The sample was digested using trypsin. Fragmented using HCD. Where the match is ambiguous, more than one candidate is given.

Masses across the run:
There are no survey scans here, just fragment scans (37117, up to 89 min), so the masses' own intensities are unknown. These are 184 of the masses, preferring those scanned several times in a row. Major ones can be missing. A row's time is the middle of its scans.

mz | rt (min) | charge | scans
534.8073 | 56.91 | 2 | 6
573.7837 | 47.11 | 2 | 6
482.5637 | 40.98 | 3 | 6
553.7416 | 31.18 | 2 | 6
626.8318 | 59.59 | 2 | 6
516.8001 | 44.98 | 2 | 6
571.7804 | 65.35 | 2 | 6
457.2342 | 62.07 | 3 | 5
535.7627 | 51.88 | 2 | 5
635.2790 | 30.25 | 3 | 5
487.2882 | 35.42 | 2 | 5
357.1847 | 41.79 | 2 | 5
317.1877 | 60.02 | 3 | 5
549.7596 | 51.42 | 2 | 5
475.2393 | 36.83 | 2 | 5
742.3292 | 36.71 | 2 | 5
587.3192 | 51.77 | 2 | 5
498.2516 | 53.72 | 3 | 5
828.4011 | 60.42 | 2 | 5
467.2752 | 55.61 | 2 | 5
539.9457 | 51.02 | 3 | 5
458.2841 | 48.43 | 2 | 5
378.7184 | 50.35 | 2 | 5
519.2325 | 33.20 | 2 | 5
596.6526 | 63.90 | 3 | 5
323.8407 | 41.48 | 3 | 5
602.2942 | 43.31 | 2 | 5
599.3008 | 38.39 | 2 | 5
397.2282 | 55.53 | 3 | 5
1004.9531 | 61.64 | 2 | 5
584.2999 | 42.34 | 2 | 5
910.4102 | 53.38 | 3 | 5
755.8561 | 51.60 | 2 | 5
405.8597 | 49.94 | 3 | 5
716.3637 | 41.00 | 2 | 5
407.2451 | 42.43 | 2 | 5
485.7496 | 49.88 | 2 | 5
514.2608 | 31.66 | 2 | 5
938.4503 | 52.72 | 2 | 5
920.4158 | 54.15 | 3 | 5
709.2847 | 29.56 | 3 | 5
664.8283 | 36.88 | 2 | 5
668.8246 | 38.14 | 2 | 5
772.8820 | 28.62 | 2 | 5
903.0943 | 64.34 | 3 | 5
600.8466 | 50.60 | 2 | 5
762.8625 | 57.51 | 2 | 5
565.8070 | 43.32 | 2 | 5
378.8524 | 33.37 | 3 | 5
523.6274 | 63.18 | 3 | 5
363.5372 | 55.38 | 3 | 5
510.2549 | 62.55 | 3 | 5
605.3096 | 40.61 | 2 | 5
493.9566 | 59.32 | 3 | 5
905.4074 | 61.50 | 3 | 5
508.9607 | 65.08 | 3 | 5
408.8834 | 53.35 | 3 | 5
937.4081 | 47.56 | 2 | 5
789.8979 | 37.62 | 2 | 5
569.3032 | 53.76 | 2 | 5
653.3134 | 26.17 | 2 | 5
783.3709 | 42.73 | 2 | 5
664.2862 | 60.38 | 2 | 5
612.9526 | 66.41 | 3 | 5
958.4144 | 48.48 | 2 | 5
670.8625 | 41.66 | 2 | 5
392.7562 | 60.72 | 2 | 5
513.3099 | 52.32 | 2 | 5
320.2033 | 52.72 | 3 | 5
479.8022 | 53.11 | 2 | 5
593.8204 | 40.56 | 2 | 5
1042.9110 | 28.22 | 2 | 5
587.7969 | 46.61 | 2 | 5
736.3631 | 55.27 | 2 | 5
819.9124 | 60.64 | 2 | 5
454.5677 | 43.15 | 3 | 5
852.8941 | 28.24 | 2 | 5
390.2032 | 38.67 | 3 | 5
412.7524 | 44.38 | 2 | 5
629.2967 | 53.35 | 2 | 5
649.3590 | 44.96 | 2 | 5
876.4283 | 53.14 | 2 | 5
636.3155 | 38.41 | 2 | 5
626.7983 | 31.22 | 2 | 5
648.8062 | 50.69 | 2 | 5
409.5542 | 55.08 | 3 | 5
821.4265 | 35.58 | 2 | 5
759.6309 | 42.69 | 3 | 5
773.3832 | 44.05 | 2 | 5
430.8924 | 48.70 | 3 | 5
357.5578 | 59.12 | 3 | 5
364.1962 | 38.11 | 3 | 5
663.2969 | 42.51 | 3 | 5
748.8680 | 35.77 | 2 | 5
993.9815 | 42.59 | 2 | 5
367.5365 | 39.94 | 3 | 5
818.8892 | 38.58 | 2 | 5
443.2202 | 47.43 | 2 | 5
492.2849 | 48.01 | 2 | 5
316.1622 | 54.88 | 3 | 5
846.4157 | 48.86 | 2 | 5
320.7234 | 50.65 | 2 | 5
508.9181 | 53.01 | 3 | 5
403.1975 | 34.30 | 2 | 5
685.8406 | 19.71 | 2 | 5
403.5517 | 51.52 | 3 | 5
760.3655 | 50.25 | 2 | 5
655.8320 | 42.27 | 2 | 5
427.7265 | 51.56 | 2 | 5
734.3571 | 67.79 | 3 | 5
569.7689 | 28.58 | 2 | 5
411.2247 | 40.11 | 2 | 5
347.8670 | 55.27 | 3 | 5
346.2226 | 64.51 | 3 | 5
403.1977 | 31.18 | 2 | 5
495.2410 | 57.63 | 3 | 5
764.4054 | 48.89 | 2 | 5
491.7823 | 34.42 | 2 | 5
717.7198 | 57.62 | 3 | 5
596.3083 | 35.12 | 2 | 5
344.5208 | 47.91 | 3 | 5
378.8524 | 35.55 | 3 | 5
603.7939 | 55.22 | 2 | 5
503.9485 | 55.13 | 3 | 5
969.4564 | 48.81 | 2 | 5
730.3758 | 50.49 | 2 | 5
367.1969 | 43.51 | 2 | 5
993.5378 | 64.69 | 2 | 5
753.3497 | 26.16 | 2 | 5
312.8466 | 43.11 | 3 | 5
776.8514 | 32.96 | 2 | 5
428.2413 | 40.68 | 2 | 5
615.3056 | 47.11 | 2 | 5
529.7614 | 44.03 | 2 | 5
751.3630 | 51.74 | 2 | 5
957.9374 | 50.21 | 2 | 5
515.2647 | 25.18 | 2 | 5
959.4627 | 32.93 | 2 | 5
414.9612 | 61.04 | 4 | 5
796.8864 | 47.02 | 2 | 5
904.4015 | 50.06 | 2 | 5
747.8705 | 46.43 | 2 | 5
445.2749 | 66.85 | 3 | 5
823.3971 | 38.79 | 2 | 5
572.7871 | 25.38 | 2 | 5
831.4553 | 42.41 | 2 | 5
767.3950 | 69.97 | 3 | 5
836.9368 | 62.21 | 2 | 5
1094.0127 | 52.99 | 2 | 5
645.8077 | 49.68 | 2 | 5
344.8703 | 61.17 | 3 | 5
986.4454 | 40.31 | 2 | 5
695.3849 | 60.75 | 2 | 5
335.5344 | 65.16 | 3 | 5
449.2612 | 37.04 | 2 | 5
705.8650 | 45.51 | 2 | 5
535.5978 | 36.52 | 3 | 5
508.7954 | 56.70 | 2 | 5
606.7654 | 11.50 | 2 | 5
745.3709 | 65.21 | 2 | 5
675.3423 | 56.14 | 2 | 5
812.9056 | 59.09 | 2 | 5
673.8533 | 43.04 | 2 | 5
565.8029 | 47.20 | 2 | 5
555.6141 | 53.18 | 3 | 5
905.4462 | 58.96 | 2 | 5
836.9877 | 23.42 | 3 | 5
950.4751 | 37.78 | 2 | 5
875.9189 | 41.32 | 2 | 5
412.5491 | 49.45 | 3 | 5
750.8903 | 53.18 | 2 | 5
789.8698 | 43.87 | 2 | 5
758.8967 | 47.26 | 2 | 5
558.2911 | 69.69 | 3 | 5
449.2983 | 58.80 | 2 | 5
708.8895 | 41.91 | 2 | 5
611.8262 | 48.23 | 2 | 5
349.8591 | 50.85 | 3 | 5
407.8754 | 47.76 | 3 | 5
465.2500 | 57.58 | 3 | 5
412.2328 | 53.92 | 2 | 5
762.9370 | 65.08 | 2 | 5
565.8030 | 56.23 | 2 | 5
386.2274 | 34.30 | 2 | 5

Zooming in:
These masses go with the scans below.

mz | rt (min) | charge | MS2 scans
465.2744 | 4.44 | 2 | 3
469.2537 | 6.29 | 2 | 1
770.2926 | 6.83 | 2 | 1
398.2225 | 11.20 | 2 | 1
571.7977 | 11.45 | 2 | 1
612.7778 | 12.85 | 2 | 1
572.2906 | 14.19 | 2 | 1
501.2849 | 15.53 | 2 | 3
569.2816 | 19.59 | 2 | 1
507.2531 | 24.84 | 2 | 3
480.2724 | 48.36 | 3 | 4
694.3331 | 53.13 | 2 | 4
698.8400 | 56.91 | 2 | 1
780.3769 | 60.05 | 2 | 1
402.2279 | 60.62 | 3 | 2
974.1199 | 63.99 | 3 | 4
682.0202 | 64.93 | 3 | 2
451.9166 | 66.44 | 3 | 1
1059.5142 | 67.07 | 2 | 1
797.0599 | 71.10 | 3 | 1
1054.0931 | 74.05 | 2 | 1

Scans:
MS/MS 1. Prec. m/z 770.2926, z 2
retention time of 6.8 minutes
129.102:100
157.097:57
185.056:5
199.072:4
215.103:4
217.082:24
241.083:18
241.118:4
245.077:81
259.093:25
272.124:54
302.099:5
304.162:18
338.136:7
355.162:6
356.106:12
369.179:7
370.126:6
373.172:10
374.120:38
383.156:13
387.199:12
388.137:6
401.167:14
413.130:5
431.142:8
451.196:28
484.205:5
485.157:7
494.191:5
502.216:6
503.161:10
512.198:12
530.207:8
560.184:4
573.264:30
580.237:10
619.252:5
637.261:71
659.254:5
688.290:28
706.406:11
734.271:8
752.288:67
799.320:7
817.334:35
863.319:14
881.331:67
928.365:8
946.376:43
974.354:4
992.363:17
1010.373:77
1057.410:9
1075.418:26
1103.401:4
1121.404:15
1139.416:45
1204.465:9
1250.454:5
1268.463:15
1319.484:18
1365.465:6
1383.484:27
Best match: GVDEEEEDGEM(ox)RE
Confidence in the match: firm, 99%
Ions assigned: 129.10 a2, 245.08 int(DE), 1010.37 y8, 637.26 y5, 752.29 y6, 881.33 y7, 157.10 b2, 272.12 b3, 1139.42 y9, 946.38 y8-CH4SO, 374.12 int(DEE), 817.33 y7-CH4SO, 573.26 y5-CH4SO, 451.20 y3, 688.29 y6-CH4SO, 1383.48 y11, 1075.42 y9-CH4SO, 259.09 int(EE), 217.08 int(DE-CO), 1319.48 y11-CH4SO, 304.16 y2, 241.08 int(EE-H2O), 992.36 y8-H2O, 1268.46 y10, 1121.40 y9-H2O, 863.32 y7-H2O, 401.17 b4, 383.16 b4-H2O, 387.20 y3-CH4SO, 512.20 b5-H2O, 356.11 int(DEE-H2O), 503.16 int(DEEE), 373.17 a4, 580.24 y4, 1204.47 y10-CH4SO, 530.21 b5, 431.14 int(EEDG), 734.27 y6-H2O, 370.13 int(EEE-H2O), 388.14 int(EEE), 1365.47 y11-H2O, 502.22 a5, 1250.45 y10-H2O, 302.10 int(EDG), 619.25 y5-H2O, 659.25 b6, 215.10 int(VD)

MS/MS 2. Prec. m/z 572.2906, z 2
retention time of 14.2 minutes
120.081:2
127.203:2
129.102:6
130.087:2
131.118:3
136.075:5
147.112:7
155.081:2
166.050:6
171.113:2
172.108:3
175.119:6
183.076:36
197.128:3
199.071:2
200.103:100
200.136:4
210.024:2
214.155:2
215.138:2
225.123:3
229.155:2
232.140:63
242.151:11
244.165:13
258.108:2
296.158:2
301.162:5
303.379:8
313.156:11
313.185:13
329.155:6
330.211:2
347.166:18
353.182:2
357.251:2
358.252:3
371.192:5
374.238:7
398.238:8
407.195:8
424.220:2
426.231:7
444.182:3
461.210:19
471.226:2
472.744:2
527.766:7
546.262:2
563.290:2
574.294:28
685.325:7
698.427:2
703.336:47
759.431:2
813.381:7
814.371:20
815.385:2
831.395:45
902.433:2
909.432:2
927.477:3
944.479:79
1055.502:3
Best match: AQLQELNN(deam)GR
Confidence in the match: firm, 99%
Ions assigned: 200.10 b2, 944.48 y8, 232.14 y2, 703.34 y6, 831.40 y7, 183.08 b2-NH3, 574.29 y5, 814.37 y7-NH3, 461.21 y4, 347.17 y3, 313.19 b3, 242.15 int(QL), 407.20 y7-H2O++, 813.38 y7-H2O, 685.33 y6-H2O, 527.77 y9-H2O++, 175.12 y1, 329.16 y3-H2O, 371.19 int(LQE), 172.11 a2, 444.18 y4-NH3, 1055.50 y9-NH3, 214.16 int(QL-CO), 353.18 int(LQE-H2O), 258.11 int(QE), 563.29 precursor-H2O++, 296.16 b3-NH3, 472.74 y8++, 424.22 b4-NH3

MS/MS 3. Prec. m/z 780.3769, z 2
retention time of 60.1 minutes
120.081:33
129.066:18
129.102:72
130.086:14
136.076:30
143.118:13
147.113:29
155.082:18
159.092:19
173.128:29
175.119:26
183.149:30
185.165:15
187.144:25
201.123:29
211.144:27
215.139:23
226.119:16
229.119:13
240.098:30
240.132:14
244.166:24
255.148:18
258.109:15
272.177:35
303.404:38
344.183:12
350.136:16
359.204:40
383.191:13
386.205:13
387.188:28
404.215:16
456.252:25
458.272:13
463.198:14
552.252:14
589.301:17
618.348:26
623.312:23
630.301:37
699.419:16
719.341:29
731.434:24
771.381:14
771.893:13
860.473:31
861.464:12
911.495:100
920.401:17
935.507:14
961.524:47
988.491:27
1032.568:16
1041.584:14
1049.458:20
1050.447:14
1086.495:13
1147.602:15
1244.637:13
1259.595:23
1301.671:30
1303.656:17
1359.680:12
Best match: WLPLESNPDVM(ox)NK with an M+1 precursor
Confidence in the match: fair, 65%
Ions assigned: 129.10 y1-H2O, 630.30 y11++, 272.18 a2, 719.34 y6, 147.11 y1, 1259.60 y11, 1049.46 y9, 159.09 imm. W, 130.09 y1-NH3

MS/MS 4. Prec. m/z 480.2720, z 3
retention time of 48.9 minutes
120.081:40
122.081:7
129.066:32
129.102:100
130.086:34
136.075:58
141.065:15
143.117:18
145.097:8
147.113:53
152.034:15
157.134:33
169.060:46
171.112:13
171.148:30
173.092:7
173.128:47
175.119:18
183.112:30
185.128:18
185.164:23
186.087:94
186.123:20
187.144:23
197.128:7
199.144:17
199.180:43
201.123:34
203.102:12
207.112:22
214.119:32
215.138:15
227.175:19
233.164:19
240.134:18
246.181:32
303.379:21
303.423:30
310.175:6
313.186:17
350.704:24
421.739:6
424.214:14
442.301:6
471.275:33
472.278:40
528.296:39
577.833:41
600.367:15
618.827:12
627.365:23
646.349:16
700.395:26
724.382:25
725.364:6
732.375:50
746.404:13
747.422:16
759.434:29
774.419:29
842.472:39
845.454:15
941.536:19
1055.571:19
Best match: GQVVNVNQKPEVK
Confidence in the match: firm, 99%
Ions assigned: 129.10 y1-H2O, 186.09 b2, 147.11 y1, 169.06 b2-NH3, 577.83 y10++, 472.28 y4, 528.30 y9++, 842.47 y7, 130.09 y1-NH3, 471.28 y8++, 246.18 y2, 627.37 y11++, 941.54 y8, 1055.57 y9, 313.19 int(VVN), 600.37 y5, 421.74 y7++

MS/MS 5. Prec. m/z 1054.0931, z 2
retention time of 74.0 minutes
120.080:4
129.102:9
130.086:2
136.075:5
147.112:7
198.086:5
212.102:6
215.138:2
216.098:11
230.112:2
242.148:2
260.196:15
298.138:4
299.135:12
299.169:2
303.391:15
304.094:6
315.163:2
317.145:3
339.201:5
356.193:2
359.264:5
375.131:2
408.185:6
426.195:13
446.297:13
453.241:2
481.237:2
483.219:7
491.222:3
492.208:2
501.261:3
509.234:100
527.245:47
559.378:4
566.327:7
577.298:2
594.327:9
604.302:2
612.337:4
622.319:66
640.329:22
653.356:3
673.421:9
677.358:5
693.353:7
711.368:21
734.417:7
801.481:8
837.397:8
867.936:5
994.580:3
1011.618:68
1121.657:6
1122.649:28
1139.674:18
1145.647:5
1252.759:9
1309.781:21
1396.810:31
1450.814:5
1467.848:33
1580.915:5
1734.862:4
Best match: (pyro)-QVSQTIASGIQPIQNLSVLK
Confidence in the match: firm, 99%
Ions assigned: 509.23 b5-H2O, 1011.62 y9, 622.32 b6-H2O, 527.25 b5, 1467.85 y14, 1396.81 y13, 1122.65 y10-NH3, 640.33 b6, 1309.78 y12, 711.37 b7, 1139.67 y10, 260.20 y2, 426.20 b4, 446.30 y4, 299.14 int(SQT-H2O), 216.10 int(SQ), 673.42 y6, 129.10 y1-H2O, 1252.76 y11, 837.40 b9-H2O, 801.48 y7, 693.35 b7-H2O, 147.11 y1, 566.33 int(PIQNL), 212.10 int(QT-H2O), 408.19 b4-H2O, 1121.66 y10-H2O, 1580.92 y15, 198.09 int(SQ-H2O), 1450.81 y14-NH3, 359.26 y3, 339.20 int(IQP), 298.14 b3, 559.38 y5, 612.34 a6, 653.36 int(PIQNLS), 317.15 int(SQT), 994.58 y9-NH3, 453.24 int(PIQN), 315.16 int(VSQ), 130.09 y1-NH3, 299.17 int(GIQ), 215.14 int(TI), 242.15 int(IQ), 356.19 int(IQN), 230.11 int(QT)

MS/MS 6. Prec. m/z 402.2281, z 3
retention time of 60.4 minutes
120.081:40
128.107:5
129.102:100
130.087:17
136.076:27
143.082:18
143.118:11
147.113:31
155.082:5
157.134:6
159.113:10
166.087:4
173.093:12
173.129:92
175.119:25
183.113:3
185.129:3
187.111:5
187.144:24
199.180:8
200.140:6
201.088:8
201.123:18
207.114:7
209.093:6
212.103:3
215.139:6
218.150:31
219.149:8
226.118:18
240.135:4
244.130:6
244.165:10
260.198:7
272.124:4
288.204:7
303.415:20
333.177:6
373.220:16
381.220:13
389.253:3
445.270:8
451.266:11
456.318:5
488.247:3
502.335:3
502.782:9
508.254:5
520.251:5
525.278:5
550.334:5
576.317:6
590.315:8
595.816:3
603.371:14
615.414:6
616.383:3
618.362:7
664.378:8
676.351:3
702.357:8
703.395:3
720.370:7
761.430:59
Best match: SIDKPNVYIR
Confidence in the match: firm, 99%
Ions assigned: 173.13 a2, 761.43 y6, 136.08 imm. Y, 175.12 y1, 201.12 b2, 373.22 y9+++, 381.22 y6++, 451.27 y3, 502.78 y8++, 664.38 y5, 445.27 y7++, 288.20 y2, 550.33 y4, 183.11 b2-H2O

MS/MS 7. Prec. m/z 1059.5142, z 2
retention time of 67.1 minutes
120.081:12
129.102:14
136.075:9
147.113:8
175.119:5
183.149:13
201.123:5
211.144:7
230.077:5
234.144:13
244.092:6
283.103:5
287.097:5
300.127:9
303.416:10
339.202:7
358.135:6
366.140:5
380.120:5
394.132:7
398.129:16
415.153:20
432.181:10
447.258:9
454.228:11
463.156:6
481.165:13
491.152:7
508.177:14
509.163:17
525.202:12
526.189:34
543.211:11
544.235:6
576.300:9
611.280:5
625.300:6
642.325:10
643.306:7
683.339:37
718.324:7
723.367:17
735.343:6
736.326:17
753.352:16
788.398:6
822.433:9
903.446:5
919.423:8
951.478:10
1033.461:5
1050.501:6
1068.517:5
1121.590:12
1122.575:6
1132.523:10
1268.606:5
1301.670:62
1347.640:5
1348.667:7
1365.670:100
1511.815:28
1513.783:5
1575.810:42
Best match: GADNGQPIPM(ox)GLEVFENVSK
Confidence in the match: firm, 99%
Ions assigned: 1365.67 y12, 1301.67 y12-CH4SO, 1575.81 y14, 683.34 y12++, 526.19 b6-NH3, 1511.82 y14-CH4SO, 415.15 b5, 723.37 y6, 736.33 b8-NH3, 398.13 b5-NH3, 753.35 b8, 129.10 y1-H2O, 234.14 y2, 183.15 int(PI-CO), 1121.59 y10, 525.20 b6-H2O, 120.08 imm. F, 543.21 b6, 951.48 y8, 822.43 y7, 576.30 y5, 447.26 y4, 147.11 y1, 211.14 int(PI), 339.20 int(QPI), 358.14 b4, 1050.50 precursor-H2O++, 735.34 b8-H2O, 788.40 y14++, 244.09 b3, 230.08 int(DN), 1268.61 y11, 287.10 int(DNG)

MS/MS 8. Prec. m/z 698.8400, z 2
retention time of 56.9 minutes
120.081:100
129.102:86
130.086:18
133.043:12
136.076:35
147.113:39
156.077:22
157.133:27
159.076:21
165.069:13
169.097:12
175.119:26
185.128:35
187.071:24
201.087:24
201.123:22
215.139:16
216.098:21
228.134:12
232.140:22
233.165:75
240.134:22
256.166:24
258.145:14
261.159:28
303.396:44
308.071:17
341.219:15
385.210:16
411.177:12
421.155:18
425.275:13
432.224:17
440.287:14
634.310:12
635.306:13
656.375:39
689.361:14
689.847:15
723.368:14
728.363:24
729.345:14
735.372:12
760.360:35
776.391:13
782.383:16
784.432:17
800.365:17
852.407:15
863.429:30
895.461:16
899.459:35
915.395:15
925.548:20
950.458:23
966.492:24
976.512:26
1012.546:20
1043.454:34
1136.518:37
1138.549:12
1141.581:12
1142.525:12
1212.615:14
Best match: FLGESSGSTVYLH
Confidence in the match: good, 85%
Ions assigned: 120.08 imm. F, 233.17 a2, 1136.52 y11, 136.08 imm. Y, 863.43 y8, 261.16 b2, 950.46 y9, 156.08 y1, 432.22 y3, 776.39 y7

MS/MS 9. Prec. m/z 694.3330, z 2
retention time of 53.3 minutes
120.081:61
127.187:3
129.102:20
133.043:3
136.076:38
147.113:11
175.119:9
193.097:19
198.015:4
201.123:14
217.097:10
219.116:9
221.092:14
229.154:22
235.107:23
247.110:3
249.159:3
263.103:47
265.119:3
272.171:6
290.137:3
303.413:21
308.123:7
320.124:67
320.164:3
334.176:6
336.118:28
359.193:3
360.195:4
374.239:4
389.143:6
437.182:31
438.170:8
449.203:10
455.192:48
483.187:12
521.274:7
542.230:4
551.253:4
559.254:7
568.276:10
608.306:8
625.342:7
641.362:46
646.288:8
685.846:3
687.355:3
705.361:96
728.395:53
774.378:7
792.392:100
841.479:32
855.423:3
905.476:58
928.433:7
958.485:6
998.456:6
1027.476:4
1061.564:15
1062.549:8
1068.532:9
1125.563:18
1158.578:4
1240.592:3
Best match: FDGYLSPSM(ox)NLK
Confidence in the match: firm, 99%
Ions assigned: 792.39 y7, 705.36 y6, 320.12 b3, 120.08 imm. F, 905.48 y8, 728.40 y7-CH4SO, 455.19 a4, 263.10 b2, 641.36 y6-CH4SO, 136.08 imm. Y, 841.48 y8-CH4SO, 336.12 int(DGY), 235.11 a2, 129.10 y1-H2O, 193.10 int(GY-CO), 1125.56 y10, 1061.56 y10-CH4SO, 221.09 int(GY), 201.12 int(LS), 483.19 b4, 147.11 y1, 449.20 int(DGYL), 1068.53 y9, 608.31 y5, 774.38 y7-H2O, 559.25 int(PSM(ox)NL), 521.27 y4, 334.18 int(GYL), 374.24 y3, 1240.59 y11, 687.36 y6-H2O

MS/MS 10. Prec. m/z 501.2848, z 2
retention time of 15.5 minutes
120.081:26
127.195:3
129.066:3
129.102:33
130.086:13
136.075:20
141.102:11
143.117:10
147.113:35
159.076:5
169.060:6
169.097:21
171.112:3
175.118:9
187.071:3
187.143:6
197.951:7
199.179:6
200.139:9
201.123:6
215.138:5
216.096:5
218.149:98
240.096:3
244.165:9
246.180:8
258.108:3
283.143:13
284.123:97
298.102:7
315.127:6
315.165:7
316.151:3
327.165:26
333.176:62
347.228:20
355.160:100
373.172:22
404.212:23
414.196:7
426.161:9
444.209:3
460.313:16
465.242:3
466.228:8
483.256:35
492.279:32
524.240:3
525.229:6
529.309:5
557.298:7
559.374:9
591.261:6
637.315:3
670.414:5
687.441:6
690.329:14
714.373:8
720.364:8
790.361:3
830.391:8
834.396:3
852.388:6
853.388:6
Best match: QGEQVLTVK
Confidence in the match: firm, 98%
Ions assigned: 147.11 y1, 129.10 y1-H2O, 492.28 precursor-H2O++, 347.23 y3, 460.31 y4, 130.09 y1-NH3, 426.16 b4-NH3, 559.37 y5, 246.18 y2, 298.10 b3-NH3, 687.44 y6, 169.06 b2-NH3, 315.13 b3, 525.23 b5-NH3, 670.41 y6-NH3, 524.24 b5-H2O

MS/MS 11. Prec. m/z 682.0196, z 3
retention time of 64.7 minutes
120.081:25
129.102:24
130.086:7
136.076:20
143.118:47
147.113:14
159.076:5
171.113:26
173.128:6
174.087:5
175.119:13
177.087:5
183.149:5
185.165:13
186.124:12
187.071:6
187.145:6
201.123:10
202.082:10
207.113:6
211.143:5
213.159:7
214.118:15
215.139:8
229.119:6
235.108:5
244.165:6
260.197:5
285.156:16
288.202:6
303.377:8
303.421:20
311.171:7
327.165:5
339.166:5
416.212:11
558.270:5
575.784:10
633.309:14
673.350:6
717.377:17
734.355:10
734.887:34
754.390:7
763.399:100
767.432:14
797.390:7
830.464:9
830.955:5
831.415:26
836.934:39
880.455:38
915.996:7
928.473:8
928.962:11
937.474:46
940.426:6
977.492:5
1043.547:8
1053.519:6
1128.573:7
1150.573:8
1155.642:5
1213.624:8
Best match: AVNSFGPSRPSLPTGAGIC(cam)R
Confidence in the match: firm, 99%
Ions assigned: 763.40 y15++, 143.12 a2, 937.47 y18++, 836.93 y16++, 880.46 y17++, 734.89 b15++, 171.11 b2, 831.42 y8, 120.08 imm. F, 285.16 b3, 214.12 int(VN), 633.31 y6, 175.12 y1, 186.12 int(VN-CO), 416.21 y8++, 928.96 y18-NH3++, 201.12 int(SL), 202.08 int(NS), 734.36 y7, 928.47 y18-H2O++, 1213.62 b12, 754.39 y15-H2O++, 1128.57 y11, 207.11 int(SF-CO), 173.13 int(SL-CO), 183.15 int(LP-CO), 159.08 int(TG), 211.14 int(LP), 174.09 int(NS-CO), 558.27 b6-H2O, 235.11 int(SF), 327.17 int(PTGA)

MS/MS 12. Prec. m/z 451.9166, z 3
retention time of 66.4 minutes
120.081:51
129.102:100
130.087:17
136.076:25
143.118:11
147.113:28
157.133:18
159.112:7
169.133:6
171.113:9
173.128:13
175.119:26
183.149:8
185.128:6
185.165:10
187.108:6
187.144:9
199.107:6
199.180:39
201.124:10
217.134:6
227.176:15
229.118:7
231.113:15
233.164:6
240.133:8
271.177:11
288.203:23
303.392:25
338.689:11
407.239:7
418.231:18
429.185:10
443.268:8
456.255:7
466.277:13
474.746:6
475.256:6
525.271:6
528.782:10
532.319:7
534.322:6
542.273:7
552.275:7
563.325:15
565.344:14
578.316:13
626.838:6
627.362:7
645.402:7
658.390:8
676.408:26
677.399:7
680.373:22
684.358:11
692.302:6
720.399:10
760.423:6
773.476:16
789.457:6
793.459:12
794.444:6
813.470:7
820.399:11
Best match: TPVNEHGAFLIR
Confidence in the match: firm, 99%
Ions assigned: 120.08 imm. F, 175.12 y1, 676.41 y6, 288.20 y2, 418.23 y11+++, 578.32 y10++, 271.18 y2-NH3, 528.78 y9++, 171.11 a2, 407.24 y7++, 813.47 y7, 626.84 y11++, 199.11 b2

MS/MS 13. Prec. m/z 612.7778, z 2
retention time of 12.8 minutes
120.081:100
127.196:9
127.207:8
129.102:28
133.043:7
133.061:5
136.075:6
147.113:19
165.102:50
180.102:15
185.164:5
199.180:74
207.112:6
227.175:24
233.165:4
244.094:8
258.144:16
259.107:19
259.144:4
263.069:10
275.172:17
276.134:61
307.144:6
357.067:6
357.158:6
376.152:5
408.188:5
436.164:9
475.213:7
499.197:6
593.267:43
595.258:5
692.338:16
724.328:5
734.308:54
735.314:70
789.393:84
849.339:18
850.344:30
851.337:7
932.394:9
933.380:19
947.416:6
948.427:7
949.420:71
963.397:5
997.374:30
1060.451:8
Best match: FQC(cam)PVGQTC(cam)K
Confidence in the match: firm, 99%
Ions assigned: 120.08 imm. F, 789.39 y7, 949.42 y8, 276.13 b2, 593.27 y5, 129.10 y1-H2O, 147.11 y1, 259.11 b2-NH3, 692.34 y6, 932.39 y8-NH3, 436.16 b3, 133.04 imm. C(cam), 475.21 y8++, 307.14 y2, 357.16 int(C(cam)PV), 408.19 y3

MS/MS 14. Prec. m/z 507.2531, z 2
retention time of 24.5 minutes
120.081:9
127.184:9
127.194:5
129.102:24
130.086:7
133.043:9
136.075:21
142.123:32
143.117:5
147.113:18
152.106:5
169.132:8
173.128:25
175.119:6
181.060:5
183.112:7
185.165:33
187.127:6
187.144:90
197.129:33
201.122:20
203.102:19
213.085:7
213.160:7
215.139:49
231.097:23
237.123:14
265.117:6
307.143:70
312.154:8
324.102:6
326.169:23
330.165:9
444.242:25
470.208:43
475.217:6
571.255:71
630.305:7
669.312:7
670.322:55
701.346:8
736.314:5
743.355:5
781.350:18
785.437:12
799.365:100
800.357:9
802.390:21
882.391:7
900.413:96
Best match: ITEVTYC(cam)K
Confidence in the match: firm, 99%
Ions assigned: 799.37 y6, 900.41 y7, 187.14 a2, 571.26 y4, 307.14 y2, 670.32 y5, 215.14 b2, 470.21 y3, 197.13 b2-H2O, 173.13 int(VT-CO), 129.10 y1-H2O, 231.10 int(TE), 326.17 b3-H2O, 136.08 imm. Y, 201.12 int(VT), 203.10 int(TE-CO), 147.11 y1, 781.35 y6-H2O, 237.12 int(TY-CO), 133.04 imm. C(cam), 330.17 int(TEV), 312.15 int(TEV-H2O), 213.09 int(TE-H2O), 183.11 int(VT-H2O), 130.09 y1-NH3, 324.10 int(YC(cam)), 265.12 int(TY)

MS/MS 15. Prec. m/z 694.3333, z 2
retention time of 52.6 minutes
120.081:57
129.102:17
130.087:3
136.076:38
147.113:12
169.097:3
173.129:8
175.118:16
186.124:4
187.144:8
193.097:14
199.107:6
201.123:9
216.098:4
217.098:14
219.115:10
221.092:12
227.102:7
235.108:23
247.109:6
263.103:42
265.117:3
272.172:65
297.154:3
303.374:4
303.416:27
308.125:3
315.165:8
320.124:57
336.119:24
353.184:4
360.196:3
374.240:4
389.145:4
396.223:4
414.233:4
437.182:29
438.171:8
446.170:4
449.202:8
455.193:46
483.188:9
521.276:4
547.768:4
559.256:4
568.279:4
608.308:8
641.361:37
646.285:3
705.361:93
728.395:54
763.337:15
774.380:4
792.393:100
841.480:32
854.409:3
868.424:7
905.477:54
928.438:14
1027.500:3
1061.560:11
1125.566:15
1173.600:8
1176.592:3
Same precursor as scan 9. Recurring here: that scan's y1, y3, y4, y5, y6, y7, y8 and y10.
Best match: FDGYLSPSM(ox)NLK
Confidence in the match: firm, 99%
Ions assigned: 792.39 y7, 705.36 y6, 320.12 b3, 120.08 imm. F, 905.48 y8, 728.40 y7-CH4SO, 455.19 a4, 263.10 b2, 136.08 imm. Y, 641.36 y6-CH4SO, 841.48 y8-CH4SO, 336.12 int(DGY), 235.11 a2, 129.10 y1-H2O, 1125.57 y10, 193.10 int(GY-CO), 221.09 int(GY), 147.11 y1, 1061.56 y10-CH4SO, 483.19 b4, 201.12 int(LS), 449.20 int(DGYL), 173.13 int(LS-CO), 608.31 y5, 374.24 y3, 774.38 y7-H2O, 559.26 int(PSM(ox)NL), 446.17 int(PSM(ox)N), 521.28 y4, 353.18 y6++, 130.09 y1-NH3, 1176.59 y11-CH4SO

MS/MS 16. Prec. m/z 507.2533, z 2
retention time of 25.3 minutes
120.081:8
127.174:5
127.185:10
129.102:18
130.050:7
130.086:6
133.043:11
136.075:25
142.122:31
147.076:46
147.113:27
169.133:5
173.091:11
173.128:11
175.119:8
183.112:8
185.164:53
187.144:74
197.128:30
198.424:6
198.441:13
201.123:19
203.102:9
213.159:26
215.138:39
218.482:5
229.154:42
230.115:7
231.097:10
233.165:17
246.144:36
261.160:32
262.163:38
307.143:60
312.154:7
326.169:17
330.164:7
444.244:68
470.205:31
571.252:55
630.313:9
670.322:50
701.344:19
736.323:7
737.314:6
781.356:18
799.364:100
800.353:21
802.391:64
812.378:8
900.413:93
The same precursor as scan 14. The peaks in common include that scan's b2, y1, y2, y3, y4, y5, y6 and y7.
Best match: ITEVTYC(cam)K
Confidence in the match: firm, 99%
Ions assigned: 799.36 y6, 900.41 y7, 187.14 a2, 307.14 y2, 571.25 y4, 670.32 y5, 215.14 b2, 470.21 y3, 197.13 b2-H2O, 147.11 y1, 136.08 imm. Y, 201.12 int(VT), 129.10 y1-H2O, 781.36 y6-H2O, 326.17 b3-H2O, 133.04 imm. C(cam), 173.13 int(VT-CO), 231.10 int(TE), 203.10 int(TE-CO), 183.11 int(VT-H2O), 312.15 int(TEV-H2O), 330.16 int(TEV), 130.09 y1-NH3

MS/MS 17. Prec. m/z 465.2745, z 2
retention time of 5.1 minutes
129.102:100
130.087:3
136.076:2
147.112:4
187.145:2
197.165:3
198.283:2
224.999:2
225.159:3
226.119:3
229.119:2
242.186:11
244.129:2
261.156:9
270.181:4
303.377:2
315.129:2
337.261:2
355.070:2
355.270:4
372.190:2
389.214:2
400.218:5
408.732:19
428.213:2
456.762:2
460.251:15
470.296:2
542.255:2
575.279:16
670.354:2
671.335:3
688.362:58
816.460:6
Best match: LKLDAQNK
Confidence in the match: firm, 99%
Ions assigned: 129.10 y1-H2O, 688.36 y6, 408.73 y7++, 575.28 y5, 460.25 y4, 242.19 b2, 261.16 y2, 816.46 y7, 400.22 y7-NH3++, 147.11 y1, 355.27 b3, 671.34 y6-NH3, 225.16 b2-NH3, 130.09 y1-NH3, 389.21 y3, 670.35 y6-H2O, 315.13 int(DAQ), 372.19 y3-NH3, 337.26 b3-H2O, 428.21 int(LDAQ), 456.76 precursor-NH3++, 244.13 y2-NH3, 470.30 b4, 229.12 int(LD)

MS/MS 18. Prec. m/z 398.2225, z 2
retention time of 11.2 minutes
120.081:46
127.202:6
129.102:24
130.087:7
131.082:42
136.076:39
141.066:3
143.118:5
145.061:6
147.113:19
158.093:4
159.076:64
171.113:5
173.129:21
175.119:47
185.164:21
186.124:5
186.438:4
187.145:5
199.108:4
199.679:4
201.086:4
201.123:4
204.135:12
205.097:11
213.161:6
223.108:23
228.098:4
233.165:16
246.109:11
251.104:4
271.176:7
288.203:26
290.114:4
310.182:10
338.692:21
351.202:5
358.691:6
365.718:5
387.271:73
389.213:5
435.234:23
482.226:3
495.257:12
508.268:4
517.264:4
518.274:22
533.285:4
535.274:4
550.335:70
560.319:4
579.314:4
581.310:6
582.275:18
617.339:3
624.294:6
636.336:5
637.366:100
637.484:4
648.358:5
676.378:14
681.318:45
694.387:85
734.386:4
Best match: TGSYVIR
Confidence in the match: good, 95%
Ions assigned: 637.37 y5, 694.39 y6, 387.27 y3, 550.34 y4, 159.08 b2, 175.12 y1, 131.08 a2, 136.08 imm. Y, 288.20 y2, 223.11 int(SY-CO), 338.69 y6-H2O++, 185.16 int(VI-CO), 676.38 y6-H2O, 246.11 b3, 310.18 y5-H2O++, 271.18 y2-NH3, 213.16 int(VI), 145.06 int(GS), 389.21 precursor-H2O++, 228.10 b3-H2O, 251.10 int(SY), 158.09 y1-NH3, 141.07 b2-H2O

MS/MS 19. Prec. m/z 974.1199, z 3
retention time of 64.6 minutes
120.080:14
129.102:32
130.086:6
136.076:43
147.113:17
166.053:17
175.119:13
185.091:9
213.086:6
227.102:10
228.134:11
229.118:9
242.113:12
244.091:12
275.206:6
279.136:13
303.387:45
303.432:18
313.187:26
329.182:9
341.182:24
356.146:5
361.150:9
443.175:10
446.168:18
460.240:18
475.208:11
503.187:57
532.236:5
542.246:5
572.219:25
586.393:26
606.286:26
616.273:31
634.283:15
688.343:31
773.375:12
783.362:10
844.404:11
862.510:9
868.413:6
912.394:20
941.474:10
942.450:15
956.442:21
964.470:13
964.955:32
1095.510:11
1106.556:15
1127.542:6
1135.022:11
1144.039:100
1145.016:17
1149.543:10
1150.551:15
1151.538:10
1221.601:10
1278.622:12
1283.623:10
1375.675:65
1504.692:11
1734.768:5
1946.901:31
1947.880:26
Best match: EGGYGGLPSGVPDTEEPGDEDFEPTIKK
Confidence in the match: good, 90%
Ions assigned: 1144.04 y21++, 1375.68 y12, 503.19 b6-H2O, 136.08 imm. Y, 964.96 y17-H2O++, 129.10 y1-H2O, 616.27 b7-H2O, 688.34 y12++, 1946.90 y17, 586.39 y5, 606.29 a7, 572.22 int(PDTEE), 341.18 int(PSGV), 956.44 b11-H2O, 446.17 b5-H2O, 147.11 y1, 634.28 b7, 120.08 imm. F, 244.09 b3, 1278.62 y11, 242.11 int(PSG), 228.13 int(GGL), 1135.02 y21-H2O++, 1095.51 y20++, 443.18 int(PDTE), 227.10 int(EP), 1221.60 y10, 185.09 int(PS), 862.51 y7, 275.21 y2, 130.09 y1-NH3, 213.09 int(PD), 356.15 int(EEP)

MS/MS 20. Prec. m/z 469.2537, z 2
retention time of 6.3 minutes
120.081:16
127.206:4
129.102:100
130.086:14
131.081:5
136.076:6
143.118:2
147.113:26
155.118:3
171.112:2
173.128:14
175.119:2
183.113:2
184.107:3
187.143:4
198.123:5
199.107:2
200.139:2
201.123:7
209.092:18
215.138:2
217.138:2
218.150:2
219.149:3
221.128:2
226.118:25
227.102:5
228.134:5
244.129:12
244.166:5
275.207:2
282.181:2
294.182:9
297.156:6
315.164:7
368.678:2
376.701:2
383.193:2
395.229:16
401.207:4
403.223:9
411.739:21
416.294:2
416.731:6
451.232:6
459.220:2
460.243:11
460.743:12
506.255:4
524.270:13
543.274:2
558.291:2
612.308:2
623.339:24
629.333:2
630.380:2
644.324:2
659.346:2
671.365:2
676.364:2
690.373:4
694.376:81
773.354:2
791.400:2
Best match: KDAIDTFK
Confidence in the match: fair, 70%
Alternative assignments: DKAIDTFK [speculative, 30%]
Ions assigned (first sequence): 129.10 y1-H2O, 694.38 y6, 147.11 y1, 226.12 b2-H2O, 623.34 y5, 395.23 y3, 120.08 imm. F, 130.09 y1-NH3, 244.13 b2, 460.74 precursor-NH3++, 460.24 precursor-H2O++, 294.18 y2, 315.16 b3, 297.16 b3-H2O, 227.10 b2-NH3, 676.36 y6-H2O, 791.40 b7, 543.27 b5, 644.32 b6

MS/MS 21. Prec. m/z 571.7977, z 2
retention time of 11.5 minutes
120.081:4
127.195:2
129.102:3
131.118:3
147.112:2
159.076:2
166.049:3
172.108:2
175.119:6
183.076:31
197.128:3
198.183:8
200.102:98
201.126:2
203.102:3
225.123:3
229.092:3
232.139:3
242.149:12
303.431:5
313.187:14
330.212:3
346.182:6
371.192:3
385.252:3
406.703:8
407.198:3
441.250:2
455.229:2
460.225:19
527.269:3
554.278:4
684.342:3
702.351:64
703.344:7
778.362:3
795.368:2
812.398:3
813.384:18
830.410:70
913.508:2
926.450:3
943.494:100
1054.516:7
Relative to scan 2, this peptide measures about 0.99 Da lighter. Recurring here: that scan's b2, b3, y1 and y2. Shifted by that mass: that scan's y3 to 346.18, y4 to 460.23, y6 to 702.35, y7 to 830.41, y8 to 943.49.
Best match: AQLQELNNGR
Confidence in the match: firm, 99%
Ions assigned: 943.49 y8, 200.10 b2, 830.41 y7, 702.35 y6, 183.08 b2-NH3, 460.23 y4, 813.38 y7-NH3, 313.19 b3, 242.15 int(QL), 406.70 y7-H2O++, 1054.52 y9-NH3, 346.18 y3, 175.12 y1, 371.19 int(LQE), 232.14 y2, 812.40 y7-H2O, 407.20 y7-NH3++, 684.34 y6-H2O, 527.27 y9-H2O++, 229.09 int(NN), 441.25 b4, 172.11 a2

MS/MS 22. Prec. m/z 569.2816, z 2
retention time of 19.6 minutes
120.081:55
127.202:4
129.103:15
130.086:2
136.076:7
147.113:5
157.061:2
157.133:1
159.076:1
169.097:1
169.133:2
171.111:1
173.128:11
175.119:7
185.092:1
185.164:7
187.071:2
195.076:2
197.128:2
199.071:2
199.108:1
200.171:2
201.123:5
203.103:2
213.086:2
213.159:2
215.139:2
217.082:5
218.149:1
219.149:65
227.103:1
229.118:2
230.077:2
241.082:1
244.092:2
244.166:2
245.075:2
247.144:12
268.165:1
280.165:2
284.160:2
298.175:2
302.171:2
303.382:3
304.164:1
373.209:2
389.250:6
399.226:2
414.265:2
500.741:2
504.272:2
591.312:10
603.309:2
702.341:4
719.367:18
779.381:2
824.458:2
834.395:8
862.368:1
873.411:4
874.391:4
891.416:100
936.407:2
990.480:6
Best match: FVGDQSDTLR
Confidence in the match: firm, 99%
Ions assigned: 891.42 y8, 219.15 a2, 120.08 imm. F, 719.37 y6, 247.14 b2, 591.31 y5, 834.40 y7, 175.12 y1, 990.48 y9, 389.25 y3, 217.08 int(DT), 702.34 y6-NH3, 874.39 y8-NH3, 873.41 y8-H2O, 504.27 y4, 215.14 int(TL), 197.13 int(TL-H2O), 199.07 int(DT-H2O), 244.09 int(DQ), 304.16 b3

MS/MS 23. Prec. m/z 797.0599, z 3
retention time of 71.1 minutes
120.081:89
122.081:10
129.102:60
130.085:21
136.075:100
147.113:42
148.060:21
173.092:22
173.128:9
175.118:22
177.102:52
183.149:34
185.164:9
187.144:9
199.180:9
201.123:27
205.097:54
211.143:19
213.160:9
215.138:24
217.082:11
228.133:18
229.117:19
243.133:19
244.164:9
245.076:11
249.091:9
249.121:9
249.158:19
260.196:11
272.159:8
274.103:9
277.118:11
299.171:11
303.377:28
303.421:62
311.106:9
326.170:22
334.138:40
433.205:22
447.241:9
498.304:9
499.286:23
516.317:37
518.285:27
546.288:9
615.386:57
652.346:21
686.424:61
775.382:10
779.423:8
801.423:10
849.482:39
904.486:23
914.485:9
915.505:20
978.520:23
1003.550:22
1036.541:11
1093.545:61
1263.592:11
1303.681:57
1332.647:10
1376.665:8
Best match: GFEVLYM(ox)TEPIDEYAVQQLK
Confidence in the match: firm, 99%
Ions assigned: 136.08 imm. Y, 120.08 imm. F, 686.42 y6, 1093.55 y9, 129.10 y1-H2O, 1303.68 y11, 615.39 y5, 205.10 b2, 177.10 a2, 147.11 y1, 334.14 b3, 849.48 y7, 516.32 y4, 183.15 int(PI-CO), 201.12 int(EV-CO), 499.29 y4-NH3, 978.52 y8, 326.17 int(PID), 433.21 b4, 652.35 y11++, 130.09 y1-NH3, 211.14 int(PI), 229.12 int(EV), 228.13 int(VQ), 299.17 int(AVQ), 245.08 int(DE), 217.08 int(DE-CO), 277.12 int(FE), 260.20 y2, 249.09 int(M(ox)T), 185.16 int(VL-CO), 498.30 y4-H2O, 546.29 b5, 311.11 int(YM(ox)), 213.16 int(VL), 249.12 int(FE-CO)

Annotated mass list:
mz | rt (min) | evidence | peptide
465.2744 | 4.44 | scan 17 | LKLDAQNK
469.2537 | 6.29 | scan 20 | KDAIDTFK (uncertain)
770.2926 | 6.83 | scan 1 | GVDEEEEDGEM(ox)RE
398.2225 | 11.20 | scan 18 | TGSYVIR
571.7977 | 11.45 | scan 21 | AQLQELNNGR
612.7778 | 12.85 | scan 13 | FQC(cam)PVGQTC(cam)K
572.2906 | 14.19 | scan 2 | AQLQELNN(deam)GR
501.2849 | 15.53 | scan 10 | QGEQVLTVK
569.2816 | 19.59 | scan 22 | FVGDQSDTLR
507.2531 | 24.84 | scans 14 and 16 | ITEVTYC(cam)K
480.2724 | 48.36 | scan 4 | GQVVNVNQKPEVK
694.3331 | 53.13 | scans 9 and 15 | FDGYLSPSM(ox)NLK
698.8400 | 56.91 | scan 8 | FLGESSGSTVYLH
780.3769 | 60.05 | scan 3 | WLPLESNPDVM(ox)NK with an M+1 precursor (uncertain)
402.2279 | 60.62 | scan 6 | SIDKPNVYIR
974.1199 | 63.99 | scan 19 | EGGYGGLPSGVPDTEEPGDEDFEPTIKK
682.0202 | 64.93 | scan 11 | AVNSFGPSRPSLPTGAGIC(cam)R
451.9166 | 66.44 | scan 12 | TPVNEHGAFLIR
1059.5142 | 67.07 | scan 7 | GADNGQPIPM(ox)GLEVFENVSK
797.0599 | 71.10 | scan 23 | GFEVLYM(ox)TEPIDEYAVQQLK
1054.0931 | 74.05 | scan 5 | (pyro)-QVSQTIASGIQPIQNLSVLK